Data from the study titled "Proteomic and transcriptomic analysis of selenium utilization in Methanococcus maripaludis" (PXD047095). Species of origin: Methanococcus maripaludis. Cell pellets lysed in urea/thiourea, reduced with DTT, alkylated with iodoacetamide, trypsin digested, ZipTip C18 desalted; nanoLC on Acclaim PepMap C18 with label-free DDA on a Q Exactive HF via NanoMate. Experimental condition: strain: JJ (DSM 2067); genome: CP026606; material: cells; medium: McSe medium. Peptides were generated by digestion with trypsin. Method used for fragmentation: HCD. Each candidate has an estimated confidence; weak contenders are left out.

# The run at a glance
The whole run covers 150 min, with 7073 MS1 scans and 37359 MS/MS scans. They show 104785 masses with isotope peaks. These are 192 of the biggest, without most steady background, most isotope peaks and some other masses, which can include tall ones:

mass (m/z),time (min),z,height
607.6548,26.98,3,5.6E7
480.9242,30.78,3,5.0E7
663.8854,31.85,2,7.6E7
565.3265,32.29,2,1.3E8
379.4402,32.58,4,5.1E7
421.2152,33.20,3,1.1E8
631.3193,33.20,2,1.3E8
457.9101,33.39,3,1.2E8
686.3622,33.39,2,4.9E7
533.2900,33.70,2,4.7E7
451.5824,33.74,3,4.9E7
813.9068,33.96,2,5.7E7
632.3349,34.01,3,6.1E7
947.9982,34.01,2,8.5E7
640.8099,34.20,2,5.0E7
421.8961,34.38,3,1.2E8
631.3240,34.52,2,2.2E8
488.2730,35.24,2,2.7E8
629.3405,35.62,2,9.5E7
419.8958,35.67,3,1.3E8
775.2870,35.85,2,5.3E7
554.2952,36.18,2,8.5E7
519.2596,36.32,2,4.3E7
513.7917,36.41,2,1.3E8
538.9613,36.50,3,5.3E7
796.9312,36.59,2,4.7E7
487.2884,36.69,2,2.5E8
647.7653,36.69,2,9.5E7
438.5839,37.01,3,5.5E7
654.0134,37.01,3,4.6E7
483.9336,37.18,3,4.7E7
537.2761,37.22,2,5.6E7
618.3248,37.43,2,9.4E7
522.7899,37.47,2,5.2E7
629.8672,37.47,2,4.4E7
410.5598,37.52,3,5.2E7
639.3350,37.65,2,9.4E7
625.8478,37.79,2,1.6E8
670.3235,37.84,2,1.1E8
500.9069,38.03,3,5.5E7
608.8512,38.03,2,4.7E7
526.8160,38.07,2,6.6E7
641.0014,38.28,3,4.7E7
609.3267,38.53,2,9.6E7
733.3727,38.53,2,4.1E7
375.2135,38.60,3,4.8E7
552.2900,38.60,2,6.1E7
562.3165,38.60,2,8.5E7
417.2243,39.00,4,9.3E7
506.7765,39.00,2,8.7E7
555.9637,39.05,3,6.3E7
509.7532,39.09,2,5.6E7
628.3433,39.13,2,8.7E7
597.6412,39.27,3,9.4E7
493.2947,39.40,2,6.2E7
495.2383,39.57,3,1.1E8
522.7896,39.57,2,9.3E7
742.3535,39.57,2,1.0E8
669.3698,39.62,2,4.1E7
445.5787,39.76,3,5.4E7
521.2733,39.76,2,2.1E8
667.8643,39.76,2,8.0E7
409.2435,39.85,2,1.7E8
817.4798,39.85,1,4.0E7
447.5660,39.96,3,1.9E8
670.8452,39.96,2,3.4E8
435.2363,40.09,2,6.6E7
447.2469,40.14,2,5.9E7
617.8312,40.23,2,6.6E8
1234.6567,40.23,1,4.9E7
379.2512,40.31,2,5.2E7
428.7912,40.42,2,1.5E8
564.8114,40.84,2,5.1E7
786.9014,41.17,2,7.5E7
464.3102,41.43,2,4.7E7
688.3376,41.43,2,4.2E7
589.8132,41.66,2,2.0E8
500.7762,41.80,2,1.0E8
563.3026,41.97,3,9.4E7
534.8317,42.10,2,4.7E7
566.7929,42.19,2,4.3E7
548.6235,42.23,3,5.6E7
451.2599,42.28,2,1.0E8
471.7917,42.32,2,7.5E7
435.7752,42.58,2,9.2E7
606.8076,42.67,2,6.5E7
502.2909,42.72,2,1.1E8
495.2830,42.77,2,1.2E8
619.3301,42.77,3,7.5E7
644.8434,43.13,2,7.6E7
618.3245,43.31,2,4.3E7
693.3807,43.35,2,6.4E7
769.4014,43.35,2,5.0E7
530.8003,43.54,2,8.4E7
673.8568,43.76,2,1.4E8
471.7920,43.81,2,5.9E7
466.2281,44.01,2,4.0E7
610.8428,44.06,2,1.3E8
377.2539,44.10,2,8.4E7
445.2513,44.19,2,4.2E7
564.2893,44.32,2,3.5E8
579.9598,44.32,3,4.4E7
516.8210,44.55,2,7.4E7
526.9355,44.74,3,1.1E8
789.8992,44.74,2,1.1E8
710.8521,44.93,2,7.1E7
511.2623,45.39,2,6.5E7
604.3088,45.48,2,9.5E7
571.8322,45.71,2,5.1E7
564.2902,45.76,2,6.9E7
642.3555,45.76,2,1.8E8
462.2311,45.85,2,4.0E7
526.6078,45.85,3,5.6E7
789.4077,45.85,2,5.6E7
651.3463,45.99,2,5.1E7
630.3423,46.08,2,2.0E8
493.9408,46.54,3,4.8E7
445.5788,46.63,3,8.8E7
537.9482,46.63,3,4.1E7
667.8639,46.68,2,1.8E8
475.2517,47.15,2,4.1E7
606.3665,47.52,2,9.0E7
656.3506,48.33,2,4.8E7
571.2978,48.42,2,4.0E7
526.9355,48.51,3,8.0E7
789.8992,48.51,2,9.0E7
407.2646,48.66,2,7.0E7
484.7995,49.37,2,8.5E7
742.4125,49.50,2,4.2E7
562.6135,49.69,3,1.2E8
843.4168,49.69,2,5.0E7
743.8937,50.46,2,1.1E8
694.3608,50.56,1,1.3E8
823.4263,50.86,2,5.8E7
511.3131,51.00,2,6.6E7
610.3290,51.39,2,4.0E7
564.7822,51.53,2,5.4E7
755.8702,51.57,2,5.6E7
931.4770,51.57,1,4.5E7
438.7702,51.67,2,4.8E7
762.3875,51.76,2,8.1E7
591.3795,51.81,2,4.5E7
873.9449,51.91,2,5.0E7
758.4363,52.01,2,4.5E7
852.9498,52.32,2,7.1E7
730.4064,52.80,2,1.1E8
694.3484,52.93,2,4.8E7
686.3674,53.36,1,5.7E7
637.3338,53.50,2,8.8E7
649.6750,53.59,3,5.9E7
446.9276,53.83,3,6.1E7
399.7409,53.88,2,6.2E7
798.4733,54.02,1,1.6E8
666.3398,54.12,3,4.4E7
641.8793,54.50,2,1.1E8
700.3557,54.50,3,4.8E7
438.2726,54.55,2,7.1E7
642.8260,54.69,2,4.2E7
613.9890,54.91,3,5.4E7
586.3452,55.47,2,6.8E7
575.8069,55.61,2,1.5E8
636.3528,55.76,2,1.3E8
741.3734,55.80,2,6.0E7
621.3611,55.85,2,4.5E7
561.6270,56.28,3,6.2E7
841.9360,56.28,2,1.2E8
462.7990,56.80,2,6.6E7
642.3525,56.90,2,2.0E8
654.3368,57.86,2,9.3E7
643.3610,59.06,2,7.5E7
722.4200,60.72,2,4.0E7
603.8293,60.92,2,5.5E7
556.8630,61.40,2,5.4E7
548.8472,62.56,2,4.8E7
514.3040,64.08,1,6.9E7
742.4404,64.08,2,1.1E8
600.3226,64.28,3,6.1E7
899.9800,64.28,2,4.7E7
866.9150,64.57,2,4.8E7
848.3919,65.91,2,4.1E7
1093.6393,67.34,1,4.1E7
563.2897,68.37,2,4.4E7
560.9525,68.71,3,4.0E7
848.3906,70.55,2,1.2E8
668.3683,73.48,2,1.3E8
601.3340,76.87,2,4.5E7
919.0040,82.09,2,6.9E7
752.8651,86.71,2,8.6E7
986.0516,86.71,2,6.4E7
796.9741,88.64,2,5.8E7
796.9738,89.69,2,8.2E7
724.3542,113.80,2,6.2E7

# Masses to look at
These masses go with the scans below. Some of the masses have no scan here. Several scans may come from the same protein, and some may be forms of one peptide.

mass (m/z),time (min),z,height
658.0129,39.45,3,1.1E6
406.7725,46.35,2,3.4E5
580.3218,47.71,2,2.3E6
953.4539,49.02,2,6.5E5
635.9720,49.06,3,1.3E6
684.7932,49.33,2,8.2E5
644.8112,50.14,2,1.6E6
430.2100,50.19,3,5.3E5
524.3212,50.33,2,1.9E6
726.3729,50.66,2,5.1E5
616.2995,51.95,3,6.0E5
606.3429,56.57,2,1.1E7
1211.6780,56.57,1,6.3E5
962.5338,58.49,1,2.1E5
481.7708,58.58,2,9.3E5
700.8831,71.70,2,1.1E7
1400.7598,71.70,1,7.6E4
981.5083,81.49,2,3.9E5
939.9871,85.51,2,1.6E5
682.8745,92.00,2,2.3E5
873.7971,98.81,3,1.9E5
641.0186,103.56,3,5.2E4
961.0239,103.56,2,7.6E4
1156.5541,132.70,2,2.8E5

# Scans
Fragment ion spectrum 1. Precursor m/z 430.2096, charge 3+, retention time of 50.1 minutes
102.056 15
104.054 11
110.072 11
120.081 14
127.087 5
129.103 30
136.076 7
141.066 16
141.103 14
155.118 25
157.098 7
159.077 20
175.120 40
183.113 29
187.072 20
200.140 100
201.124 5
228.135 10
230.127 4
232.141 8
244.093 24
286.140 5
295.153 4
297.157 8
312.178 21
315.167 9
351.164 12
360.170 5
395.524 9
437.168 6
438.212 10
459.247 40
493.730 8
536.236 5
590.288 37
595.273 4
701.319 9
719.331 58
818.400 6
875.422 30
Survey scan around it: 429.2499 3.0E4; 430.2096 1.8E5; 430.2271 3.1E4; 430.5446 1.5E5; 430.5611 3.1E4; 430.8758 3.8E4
Peptide: NIGEGVEMFHR (confident)
Assignments: 102.06 = imm E | 104.05 = imm M | 110.07 = imm H | 120.08 = imm F | 129.10 = internal-GV-CO | 157.10 = internal-GV | 159.08 = internal-GE-CO | 175.12 = y1 | 187.07 = internal-GE | 200.14 = a2 | 228.14 = b2 | 230.13 = y3++ | 244.09 = internal-GEG | 286.14 = internal-EGV | 295.15 = y2-NH3 | 312.18 = y2 | 351.16 = y5-H2O++ | 360.17 = y5++ | 438.21 = y7++ | 459.25 = y3 | 493.73 = y8-H2O++ | 590.29 = y4 | 701.32 = y5-H2O | 719.33 = y5 | 818.40 = y6 | 875.42 = y7

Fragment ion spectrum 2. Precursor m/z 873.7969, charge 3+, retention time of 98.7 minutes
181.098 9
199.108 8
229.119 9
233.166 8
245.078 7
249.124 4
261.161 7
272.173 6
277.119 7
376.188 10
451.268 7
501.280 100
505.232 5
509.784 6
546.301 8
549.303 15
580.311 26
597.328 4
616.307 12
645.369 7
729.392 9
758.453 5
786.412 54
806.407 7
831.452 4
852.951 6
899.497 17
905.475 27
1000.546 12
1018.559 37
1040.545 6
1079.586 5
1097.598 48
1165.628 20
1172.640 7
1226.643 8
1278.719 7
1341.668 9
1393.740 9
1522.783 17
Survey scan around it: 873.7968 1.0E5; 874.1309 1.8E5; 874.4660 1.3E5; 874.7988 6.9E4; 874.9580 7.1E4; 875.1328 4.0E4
Peptide: SLIHEPEVLFLDEPTIGLDPQTR (confident)
Assignments: 181.10 = internal-PT-H2O | 199.11 = internal-PT | 229.12 = internal-EV | 233.17 = internal-LF-CO | 245.08 = internal-DE | 261.16 = internal-LF | 376.19 = internal-FLD | 451.27 = b4 | 501.28 = y4 | 505.23 = internal-FLDE | 509.78 = b9++ | 549.30 = y10++ | 580.31 = b5 | 597.33 = internal-PTIGLD | 616.31 = y5 | 729.39 = y6 | 786.41 = y7 | 806.41 = b7 | 899.50 = y8 | 905.48 = b8 | 1000.55 = y9 | 1018.56 = b9 | 1079.59 = y10-H2O | 1097.60 = y10 | 1165.63 = b10 | 1226.64 = y11 | 1278.72 = b11 | 1341.67 = y12 | 1393.74 = b12 | 1522.78 = b13

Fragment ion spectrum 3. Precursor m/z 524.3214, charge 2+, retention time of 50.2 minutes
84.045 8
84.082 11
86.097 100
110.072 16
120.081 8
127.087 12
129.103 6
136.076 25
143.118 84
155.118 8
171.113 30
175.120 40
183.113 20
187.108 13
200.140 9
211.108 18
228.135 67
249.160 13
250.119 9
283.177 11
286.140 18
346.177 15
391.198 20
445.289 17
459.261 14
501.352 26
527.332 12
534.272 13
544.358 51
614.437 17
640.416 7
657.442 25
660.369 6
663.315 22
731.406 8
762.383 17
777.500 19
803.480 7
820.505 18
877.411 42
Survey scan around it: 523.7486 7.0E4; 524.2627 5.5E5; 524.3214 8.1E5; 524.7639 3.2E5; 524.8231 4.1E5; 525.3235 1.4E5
Peptide: LNYIVVK(+43.01)R (probable)
Assignments: 86.10 = imm L/I | 136.08 = imm Y | 175.12 = y1 | 200.14 = a2 | 211.11 = b2-NH3 | 228.14 = b2 | 391.20 = b3 | 445.29 = y3 | 459.26 = y7-NH3++ | 527.33 = y4-NH3 | 544.36 = y4 | 640.42 = y5-NH3 | 657.44 = y5 | 803.48 = y6-NH3 | 820.51 = y6

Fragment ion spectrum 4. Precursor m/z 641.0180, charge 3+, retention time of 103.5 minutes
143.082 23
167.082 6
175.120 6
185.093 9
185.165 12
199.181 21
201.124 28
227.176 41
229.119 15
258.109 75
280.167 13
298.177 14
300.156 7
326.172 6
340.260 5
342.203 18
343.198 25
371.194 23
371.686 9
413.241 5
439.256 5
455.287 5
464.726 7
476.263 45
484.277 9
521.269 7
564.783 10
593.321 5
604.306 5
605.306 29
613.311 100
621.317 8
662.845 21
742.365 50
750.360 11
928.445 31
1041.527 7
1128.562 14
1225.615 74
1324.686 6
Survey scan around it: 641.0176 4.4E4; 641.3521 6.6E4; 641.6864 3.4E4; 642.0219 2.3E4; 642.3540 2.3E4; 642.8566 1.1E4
Peptide: AADILLVPSLWHEPFGR (confident)
Assignments: 143.08 = b2 | 167.08 = internal-PS-H2O | 175.12 = y1 | 185.09 = internal-PS | 199.18 = internal-IL-CO | 201.12 = internal-SL | 227.18 = internal-IL | 229.12 = internal-DI | 258.11 = b3 | 280.17 = internal-PSL-H2O | 298.18 = internal-PSL | 300.16 = internal-ADI | 340.26 = internal-ILL | 342.20 = internal-DIL | 343.20 = a4 | 371.19 = b4 | 371.69 = y6++ | 413.24 = internal-ADIL | 455.29 = internal-DILL | 464.73 = y7++ | 476.26 = y4 | 484.28 = b5 | 521.27 = y8++ | 564.78 = y9++ | 604.31 = y10-H2O++ | 605.31 = y5 | 613.31 = y10++ | 621.32 = internal-PSLWH | 662.85 = y11++ | 742.37 = y6 | 750.36 = internal-PSLWHE | 928.45 = y7 | 1041.53 = y8 | 1128.56 = y9 | 1225.62 = y10 | 1324.69 = y11

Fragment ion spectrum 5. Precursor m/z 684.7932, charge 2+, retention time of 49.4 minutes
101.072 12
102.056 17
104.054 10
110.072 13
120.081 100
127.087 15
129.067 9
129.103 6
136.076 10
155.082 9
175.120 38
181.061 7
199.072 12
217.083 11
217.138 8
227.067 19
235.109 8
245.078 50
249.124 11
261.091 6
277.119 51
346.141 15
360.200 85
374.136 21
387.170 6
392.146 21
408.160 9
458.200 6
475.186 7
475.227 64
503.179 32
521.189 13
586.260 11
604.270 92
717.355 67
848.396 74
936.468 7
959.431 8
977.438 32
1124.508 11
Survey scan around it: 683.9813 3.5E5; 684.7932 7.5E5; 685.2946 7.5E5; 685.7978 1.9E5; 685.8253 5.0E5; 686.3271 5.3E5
Peptide: EDFEMIEN(+0.98)GQR (confident)
Assignments: 101.07 = imm Q | 102.06 = a1 | 104.05 = imm M | 120.08 = imm F | 175.12 = y1 | 217.08 = a2 | 227.07 = b2-H2O | 245.08 = b2 | 249.12 = internal-FE-CO | 261.09 = internal-EM | 277.12 = internal-FE | 360.20 = y3 | 374.14 = b3-H2O | 392.15 = b3 | 408.16 = internal-FEM | 458.20 = y4-NH3 | 475.23 = y4 | 503.18 = b4-H2O | 521.19 = b4 | 586.26 = y5-H2O | 604.27 = y5 | 717.36 = y6 | 848.40 = y7 | 959.43 = y8-H2O | 977.44 = y8 | 1124.51 = y9

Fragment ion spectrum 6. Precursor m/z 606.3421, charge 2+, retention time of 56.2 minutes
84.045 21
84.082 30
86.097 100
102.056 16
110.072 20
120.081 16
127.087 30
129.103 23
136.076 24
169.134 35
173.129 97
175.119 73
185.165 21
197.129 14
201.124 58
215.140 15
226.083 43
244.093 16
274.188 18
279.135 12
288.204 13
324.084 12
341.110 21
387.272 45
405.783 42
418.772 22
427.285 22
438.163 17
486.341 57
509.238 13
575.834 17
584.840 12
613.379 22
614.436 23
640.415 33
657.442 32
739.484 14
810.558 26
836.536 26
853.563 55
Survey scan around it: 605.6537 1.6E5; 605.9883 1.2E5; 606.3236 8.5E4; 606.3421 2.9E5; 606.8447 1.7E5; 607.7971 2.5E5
Peptide: ENDPVK(+43.01)VLVR (probable)
Assignments: 84.05 = imm E-H2O | 86.10 = imm L/I | 102.06 = a1 | 169.13 = internal-PV-CO | 175.12 = y1 | 197.13 = internal-PV | 226.08 = b2-H2O | 244.09 = b2 | 274.19 = y2 | 341.11 = b3-H2O | 387.27 = y3 | 418.77 = y7-NH3++ | 427.29 = y7++ | 438.16 = b4-H2O | 486.34 = y4 | 640.42 = y5-NH3 | 657.44 = y5 | 739.48 = y6-NH3 | 836.54 = y7-NH3 | 853.56 = y7

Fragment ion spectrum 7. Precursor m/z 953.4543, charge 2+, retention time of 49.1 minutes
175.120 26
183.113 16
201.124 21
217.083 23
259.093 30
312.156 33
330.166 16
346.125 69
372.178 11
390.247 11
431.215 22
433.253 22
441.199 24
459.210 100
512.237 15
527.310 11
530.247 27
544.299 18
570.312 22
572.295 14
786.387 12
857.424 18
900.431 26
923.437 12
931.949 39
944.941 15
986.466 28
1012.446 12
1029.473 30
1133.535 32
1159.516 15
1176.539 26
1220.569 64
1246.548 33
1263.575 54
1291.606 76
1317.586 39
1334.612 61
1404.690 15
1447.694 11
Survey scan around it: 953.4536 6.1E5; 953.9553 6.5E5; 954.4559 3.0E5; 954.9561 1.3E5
Peptide: ISEEIASFENSEHSK(+43.01)R (probable)
Assignments: 175.12 = y1 | 183.11 = b2-H2O | 201.12 = b2 | 217.08 = internal-SE | 259.09 = internal-EE | 312.16 = b3-H2O | 330.17 = b3 | 346.13 = internal-SEE | 372.18 = internal-EEI | 431.22 = a4 | 433.25 = y3 | 441.20 = b4-H2O | 459.21 = b4 | 544.30 = a5 | 570.31 = y4 | 572.30 = b5 | 786.39 = y6 | 900.43 = y7 | 944.94 = parent-NH3++ | 1012.45 = y8-NH3 | 1029.47 = y8 | 1159.52 = y9-NH3 | 1176.54 = y9 | 1246.55 = y10-NH3 | 1263.58 = y10 | 1317.59 = y11-NH3 | 1334.61 = y11 | 1447.69 = y12

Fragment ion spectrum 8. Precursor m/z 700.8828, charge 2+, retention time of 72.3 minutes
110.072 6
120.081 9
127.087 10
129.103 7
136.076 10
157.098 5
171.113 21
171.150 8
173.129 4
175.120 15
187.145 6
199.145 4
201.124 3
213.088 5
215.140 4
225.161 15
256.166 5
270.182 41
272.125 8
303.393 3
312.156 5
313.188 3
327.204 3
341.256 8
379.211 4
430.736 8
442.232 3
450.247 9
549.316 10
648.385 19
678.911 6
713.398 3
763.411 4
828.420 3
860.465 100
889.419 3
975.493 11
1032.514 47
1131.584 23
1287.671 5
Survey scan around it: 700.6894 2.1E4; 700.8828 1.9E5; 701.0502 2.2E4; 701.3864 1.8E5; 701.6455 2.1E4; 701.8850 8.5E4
Peptide: IGVVGDPDVVAGFR (confident)
Assignments: 120.08 = imm F | 129.10 = internal-GV-CO | 157.10 = internal-GV | 171.11 = b2 | 171.15 = internal-VV-CO | 175.12 = y1 | 199.15 = internal-VV | 213.09 = internal-DP | 256.17 = internal-GVV | 270.18 = b3 | 272.13 = internal-VGD | 312.16 = internal-PDV | 313.19 = internal-GVVG | 327.20 = internal-VVAG | 379.21 = y3 | 430.74 = y8++ | 450.25 = y4 | 549.32 = y5 | 648.39 = y6 | 763.41 = y7 | 860.47 = y8 | 975.49 = y9 | 1032.51 = y10 | 1131.58 = y11 | 1287.67 = y13

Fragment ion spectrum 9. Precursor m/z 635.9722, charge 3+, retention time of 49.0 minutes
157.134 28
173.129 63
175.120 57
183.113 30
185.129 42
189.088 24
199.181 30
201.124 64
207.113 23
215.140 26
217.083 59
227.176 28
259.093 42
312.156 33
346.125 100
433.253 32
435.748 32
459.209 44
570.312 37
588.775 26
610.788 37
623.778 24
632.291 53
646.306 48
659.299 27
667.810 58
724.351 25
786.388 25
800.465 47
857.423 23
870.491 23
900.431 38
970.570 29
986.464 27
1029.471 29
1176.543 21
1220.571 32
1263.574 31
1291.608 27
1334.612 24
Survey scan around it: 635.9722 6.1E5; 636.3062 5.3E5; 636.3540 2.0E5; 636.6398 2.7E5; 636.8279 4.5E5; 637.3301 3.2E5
Same neutral mass as scan 7, in a different charge state and at about the same time. The peaks in common include that scan's y3, y4, y6, y7, y8, y9, y10 and y11.
Peptide: ISEEIASFENSEHSK(+43.01)R (probable)
Assignments: 157.13 = internal-IA-CO | 173.13 = a2 | 175.12 = y1 | 183.11 = b2-H2O | 185.13 = internal-IA | 189.09 = internal-SE-CO | 201.12 = b2 | 217.08 = internal-SE | 259.09 = internal-EE | 312.16 = b3-H2O | 346.13 = internal-SEE | 433.25 = y3 | 459.21 = b4 | 570.31 = y4 | 588.78 = y9++ | 623.78 = y10-NH3++ | 632.29 = y10++ | 659.30 = y11-NH3++ | 667.81 = y11++ | 724.35 = y12++ | 786.39 = y6 | 900.43 = y7 | 1029.47 = y8 | 1176.54 = y9 | 1263.57 = y10 | 1334.61 = y11

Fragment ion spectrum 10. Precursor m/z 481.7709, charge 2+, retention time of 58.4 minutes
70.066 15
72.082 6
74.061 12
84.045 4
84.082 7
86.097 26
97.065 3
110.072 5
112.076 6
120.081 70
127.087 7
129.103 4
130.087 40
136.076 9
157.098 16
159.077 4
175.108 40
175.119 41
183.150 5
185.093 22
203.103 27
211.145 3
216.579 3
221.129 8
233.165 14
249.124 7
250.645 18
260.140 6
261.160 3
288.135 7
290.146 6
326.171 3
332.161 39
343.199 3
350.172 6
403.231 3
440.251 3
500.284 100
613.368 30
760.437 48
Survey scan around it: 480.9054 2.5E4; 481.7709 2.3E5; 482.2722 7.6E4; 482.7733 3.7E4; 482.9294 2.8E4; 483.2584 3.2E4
Peptide: TTFLPLDR (confident)
Assignments: 70.07 = imm P | 74.06 = a1 | 86.10 = imm L/I | 120.08 = imm F | 175.11 = a2 | 175.12 = y1 | 183.15 = internal-LP-CO | 185.09 = b2-H2O | 203.10 = b2 | 211.15 = internal-LP | 221.13 = internal-TF-CO | 233.17 = internal-FL-CO | 249.12 = internal-TF | 250.65 = y4++ | 261.16 = internal-FL | 290.15 = y2 | 326.17 = internal-PLD | 332.16 = b3-H2O | 350.17 = b3 | 403.23 = y3 | 500.28 = y4 | 613.37 = y5 | 760.44 = y6

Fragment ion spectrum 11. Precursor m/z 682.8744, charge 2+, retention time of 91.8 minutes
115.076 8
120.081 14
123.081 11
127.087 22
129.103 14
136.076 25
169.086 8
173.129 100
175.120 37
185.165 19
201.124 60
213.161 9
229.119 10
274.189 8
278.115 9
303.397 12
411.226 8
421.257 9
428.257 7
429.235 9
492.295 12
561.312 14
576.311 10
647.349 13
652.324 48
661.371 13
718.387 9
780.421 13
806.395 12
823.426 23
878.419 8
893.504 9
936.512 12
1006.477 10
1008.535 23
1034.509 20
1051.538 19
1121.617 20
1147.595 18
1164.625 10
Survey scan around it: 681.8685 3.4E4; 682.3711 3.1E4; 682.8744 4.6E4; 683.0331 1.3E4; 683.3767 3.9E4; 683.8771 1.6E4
Peptide: SILDLK(+43.01)C(+57.02)AFVR (probable)
Assignments: 120.08 = imm F | 173.13 = a2 | 175.12 = y1 | 201.12 = b2 | 229.12 = internal-LD | 274.19 = y2 | 411.23 = b4-H2O | 421.26 = y3 | 429.24 = b4 | 492.30 = y4 | 652.32 = y5 | 806.40 = y6-NH3 | 823.43 = y6 | 936.51 = y7 | 1034.51 = y8-NH3 | 1051.54 = y8 | 1147.60 = y9-NH3 | 1164.63 = y9

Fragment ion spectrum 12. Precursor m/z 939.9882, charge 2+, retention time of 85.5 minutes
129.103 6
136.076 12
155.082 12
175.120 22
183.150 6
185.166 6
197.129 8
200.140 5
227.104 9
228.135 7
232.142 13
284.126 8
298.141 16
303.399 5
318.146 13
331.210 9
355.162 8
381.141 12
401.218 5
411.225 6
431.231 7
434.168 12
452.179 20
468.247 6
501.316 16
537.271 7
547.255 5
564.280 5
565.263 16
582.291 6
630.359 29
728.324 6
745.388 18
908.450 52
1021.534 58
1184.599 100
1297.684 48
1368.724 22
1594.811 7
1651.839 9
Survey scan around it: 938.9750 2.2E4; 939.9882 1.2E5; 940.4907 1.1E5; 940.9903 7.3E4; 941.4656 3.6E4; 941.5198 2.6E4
Peptide: INGPEALYLYDEGIVGR (confident)
Assignments: 136.08 = imm Y | 155.08 = internal-GP | 175.12 = y1 | 200.14 = a2 | 227.10 = internal-PE | 228.14 = b2 | 232.14 = y2 | 284.13 = internal-GPE | 298.14 = internal-PEA | 331.21 = y3 | 355.16 = internal-GPEA | 411.23 = internal-PEAL | 501.32 = y5 | 564.28 = b6-H2O | 565.26 = b6-NH3 | 582.29 = b6 | 630.36 = y6 | 745.39 = y7 | 908.45 = y8 | 1021.53 = y9 | 1184.60 = y10 | 1297.68 = y11 | 1368.72 = y12 | 1594.81 = y14 | 1651.84 = y15

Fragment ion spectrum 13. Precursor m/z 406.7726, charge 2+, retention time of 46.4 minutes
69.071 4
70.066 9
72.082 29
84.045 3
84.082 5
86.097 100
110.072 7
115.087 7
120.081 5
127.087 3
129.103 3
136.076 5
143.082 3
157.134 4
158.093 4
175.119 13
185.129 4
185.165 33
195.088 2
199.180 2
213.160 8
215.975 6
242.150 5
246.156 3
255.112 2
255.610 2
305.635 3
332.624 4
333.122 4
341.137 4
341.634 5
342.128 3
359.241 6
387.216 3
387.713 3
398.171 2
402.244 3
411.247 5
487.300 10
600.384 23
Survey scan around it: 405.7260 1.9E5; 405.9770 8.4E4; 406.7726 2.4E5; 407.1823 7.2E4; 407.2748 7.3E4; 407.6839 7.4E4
Peptide: no confident match

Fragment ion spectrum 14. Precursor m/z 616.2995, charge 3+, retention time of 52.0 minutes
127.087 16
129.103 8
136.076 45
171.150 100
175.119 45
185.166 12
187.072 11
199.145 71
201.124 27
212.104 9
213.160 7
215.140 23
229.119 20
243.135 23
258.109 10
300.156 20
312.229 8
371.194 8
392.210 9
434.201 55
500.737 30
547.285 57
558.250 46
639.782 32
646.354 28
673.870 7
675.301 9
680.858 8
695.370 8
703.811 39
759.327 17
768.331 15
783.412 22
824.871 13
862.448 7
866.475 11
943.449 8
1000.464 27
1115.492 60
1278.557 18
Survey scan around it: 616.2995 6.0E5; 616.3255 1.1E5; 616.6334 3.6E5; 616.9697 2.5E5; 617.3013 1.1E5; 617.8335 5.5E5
Peptide: VVLEGAYN(+0.98)GC(+57.02)HVIGSDR (confident)
Assignments: 136.08 = imm Y | 171.15 = a2 | 175.12 = y1 | 185.17 = internal-VL-CO | 187.07 = internal-EG | 199.15 = b2 | 213.16 = internal-VL | 215.14 = internal-LE-CO | 243.14 = internal-LE | 258.11 = internal-EGA | 300.16 = internal-LEG | 312.23 = b3 | 371.19 = internal-LEGA | 392.21 = y7++ | 434.20 = y4 | 500.74 = y9++ | 547.29 = y5 | 558.25 = y10++ | 639.78 = y11++ | 646.35 = y6 | 675.30 = y12++ | 703.81 = y13++ | 759.33 = y14-H2O++ | 768.33 = y14++ | 783.41 = y7 | 824.87 = y15++ | 943.45 = y8 | 1000.46 = y9 | 1115.49 = y10 | 1278.56 = y11

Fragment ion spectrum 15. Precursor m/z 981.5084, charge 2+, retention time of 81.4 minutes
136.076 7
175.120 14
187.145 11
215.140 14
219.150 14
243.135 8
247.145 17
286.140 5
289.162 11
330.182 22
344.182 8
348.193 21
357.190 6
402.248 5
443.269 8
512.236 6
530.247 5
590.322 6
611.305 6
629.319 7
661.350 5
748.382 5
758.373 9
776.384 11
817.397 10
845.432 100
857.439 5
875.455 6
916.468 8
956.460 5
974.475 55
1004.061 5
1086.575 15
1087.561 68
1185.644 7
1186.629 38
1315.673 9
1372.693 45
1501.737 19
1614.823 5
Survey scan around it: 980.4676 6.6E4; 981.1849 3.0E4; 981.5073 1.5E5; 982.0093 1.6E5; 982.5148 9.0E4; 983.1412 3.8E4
Peptide: FVTLEGEVIEPSGAMIGGR (confident)
Assignments: 175.12 = y1 | 187.15 = internal-TL-CO | 215.14 = internal-TL | 219.15 = a2 | 243.14 = internal-LE | 247.15 = b2 | 286.14 = internal-GEV | 289.16 = y3 | 330.18 = b3-H2O | 344.18 = internal-TLE | 348.19 = b3 | 402.25 = y4 | 443.27 = b4-H2O | 590.32 = b5 | 661.35 = y7 | 748.38 = y8 | 758.37 = b7-H2O | 776.38 = b7 | 845.43 = y9 | 857.44 = b8-H2O | 875.46 = b8 | 956.46 = y10-H2O | 974.48 = y10 | 1087.56 = y11 | 1186.63 = y12 | 1315.67 = y13 | 1372.69 = y14 | 1501.74 = y15 | 1614.82 = y16

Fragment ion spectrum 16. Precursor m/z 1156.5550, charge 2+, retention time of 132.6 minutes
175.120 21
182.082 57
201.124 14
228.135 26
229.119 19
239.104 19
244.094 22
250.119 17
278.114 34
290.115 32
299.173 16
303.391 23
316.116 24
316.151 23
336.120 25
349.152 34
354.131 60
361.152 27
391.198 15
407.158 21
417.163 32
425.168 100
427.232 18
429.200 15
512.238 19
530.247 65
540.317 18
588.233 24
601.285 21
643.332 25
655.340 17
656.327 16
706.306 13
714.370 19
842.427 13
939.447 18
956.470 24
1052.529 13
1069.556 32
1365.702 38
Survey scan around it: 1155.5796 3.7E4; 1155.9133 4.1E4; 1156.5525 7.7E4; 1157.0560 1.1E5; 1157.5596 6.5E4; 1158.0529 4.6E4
Peptide: ISDVDIAQNLIDEALNYAN(+0.98)GY (confident)
Assignments: 182.08 = y1 | 201.12 = b2 | 228.14 = internal-NL | 229.12 = internal-DI | 239.10 = y2 | 244.09 = internal-AN(+0.98)G | 250.12 = internal-NY-CO | 278.11 = internal-NY | 299.17 = internal-ALN | 316.12 = internal-DEA | 316.15 = b3 | 336.12 = y3-H2O | 349.15 = internal-NYA | 354.13 = y3 | 391.20 = internal-LNY | 407.16 = y4-H2O | 417.16 = internal-SDVD | 425.17 = y4 | 427.23 = internal-IAQN | 429.20 = internal-IDEA | 512.24 = b5-H2O | 530.25 = b5 | 588.23 = y5 | 643.33 = b6 | 714.37 = b7 | 842.43 = b8 | 939.45 = b9-NH3 | 956.47 = b9 | 1052.53 = b10-NH3 | 1069.56 = b10

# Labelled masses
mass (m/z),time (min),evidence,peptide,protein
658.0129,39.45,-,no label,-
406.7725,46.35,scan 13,no label,-
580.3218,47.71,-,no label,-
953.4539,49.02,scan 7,ISEEIASFENSEHSK(+43.01)R,smc
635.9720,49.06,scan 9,ISEEIASFENSEHSK(+43.01)R,smc
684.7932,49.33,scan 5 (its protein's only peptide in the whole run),EDFEMIEN(+0.98)GQR,"7, 8-dihydropterin-6-yl-methyl-4-(Beta-D-ribofuranosyl)aminobenzene 5'-phosphate synthase (A0A8T4HA63) (rests on one peptide)"
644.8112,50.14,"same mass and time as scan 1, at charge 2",NIGEGVEMFHR,Alpha-aminoadipate--LysW ligase LysX (A0A2L1C8K0)
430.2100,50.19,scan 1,NIGEGVEMFHR,Alpha-aminoadipate--LysW ligase LysX (A0A2L1C8K0)
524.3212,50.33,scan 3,LNYIVVK(+43.01)R,smc
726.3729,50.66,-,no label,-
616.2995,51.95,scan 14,VVLEGAYN(+0.98)GC(+57.02)HVIGSDR,mshA
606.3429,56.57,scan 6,ENDPVK(+43.01)VLVR,atpF
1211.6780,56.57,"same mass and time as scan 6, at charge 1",ENDPVK(+43.01)VLVR,atpF
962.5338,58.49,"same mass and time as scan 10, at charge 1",TTFLPLDR,smc
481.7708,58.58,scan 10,TTFLPLDR,smc
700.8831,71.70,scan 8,IGVVGDPDVVAGFR,atpF
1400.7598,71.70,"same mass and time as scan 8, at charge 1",IGVVGDPDVVAGFR,atpF
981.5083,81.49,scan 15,FVTLEGEVIEPSGAMIGGR,smc
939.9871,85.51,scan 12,INGPEALYLYDEGIVGR,smc
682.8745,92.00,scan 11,SILDLK(+43.01)C(+57.02)AFVR,Alpha-aminoadipate--LysW ligase LysX (A0A2L1C8K0)
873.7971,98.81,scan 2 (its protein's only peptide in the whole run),SLIHEPEVLFLDEPTIGLDPQTR,ABC-2 type transport system ATP-binding protein (A0A7J9PIJ1) (rests on one peptide)
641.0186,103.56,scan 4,AADILLVPSLWHEPFGR,mshA
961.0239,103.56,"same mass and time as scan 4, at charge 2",AADILLVPSLWHEPFGR,mshA
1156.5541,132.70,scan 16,ISDVDIAQNLIDEALNYAN(+0.98)GY,Alpha-aminoadipate--LysW ligase LysX (A0A2L1C8K0)

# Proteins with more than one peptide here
- Scans 1, 11 and 16: 3 peptides of Alpha-aminoadipate--LysW ligase LysX (lysX_1, A0A2L1C8K0). These scans cover residues 52-73 and 272-292 of its 292 residues.
- Scans 3, 7, 9, 10, 12 and 15: 5 peptides of Chromosome partition protein Smc (smc, A0A2L1CC80). These scans cover residues 570-577, 596-620, 662-680 and 804-819 of its 1192 residues.
- Scans 4 and 14: 2 peptides of D-inositol 3-phosphate glycosyltransferase (mshA, A0A2L1CCR4). These scans cover residues 335-368 of its 422 residues.
- Scans 6 and 8: 2 peptides of A-type ATP synthase subunit F (atpF, Q6LYE8). These scans cover residues 3-16 and 82-91 of its 99 residues.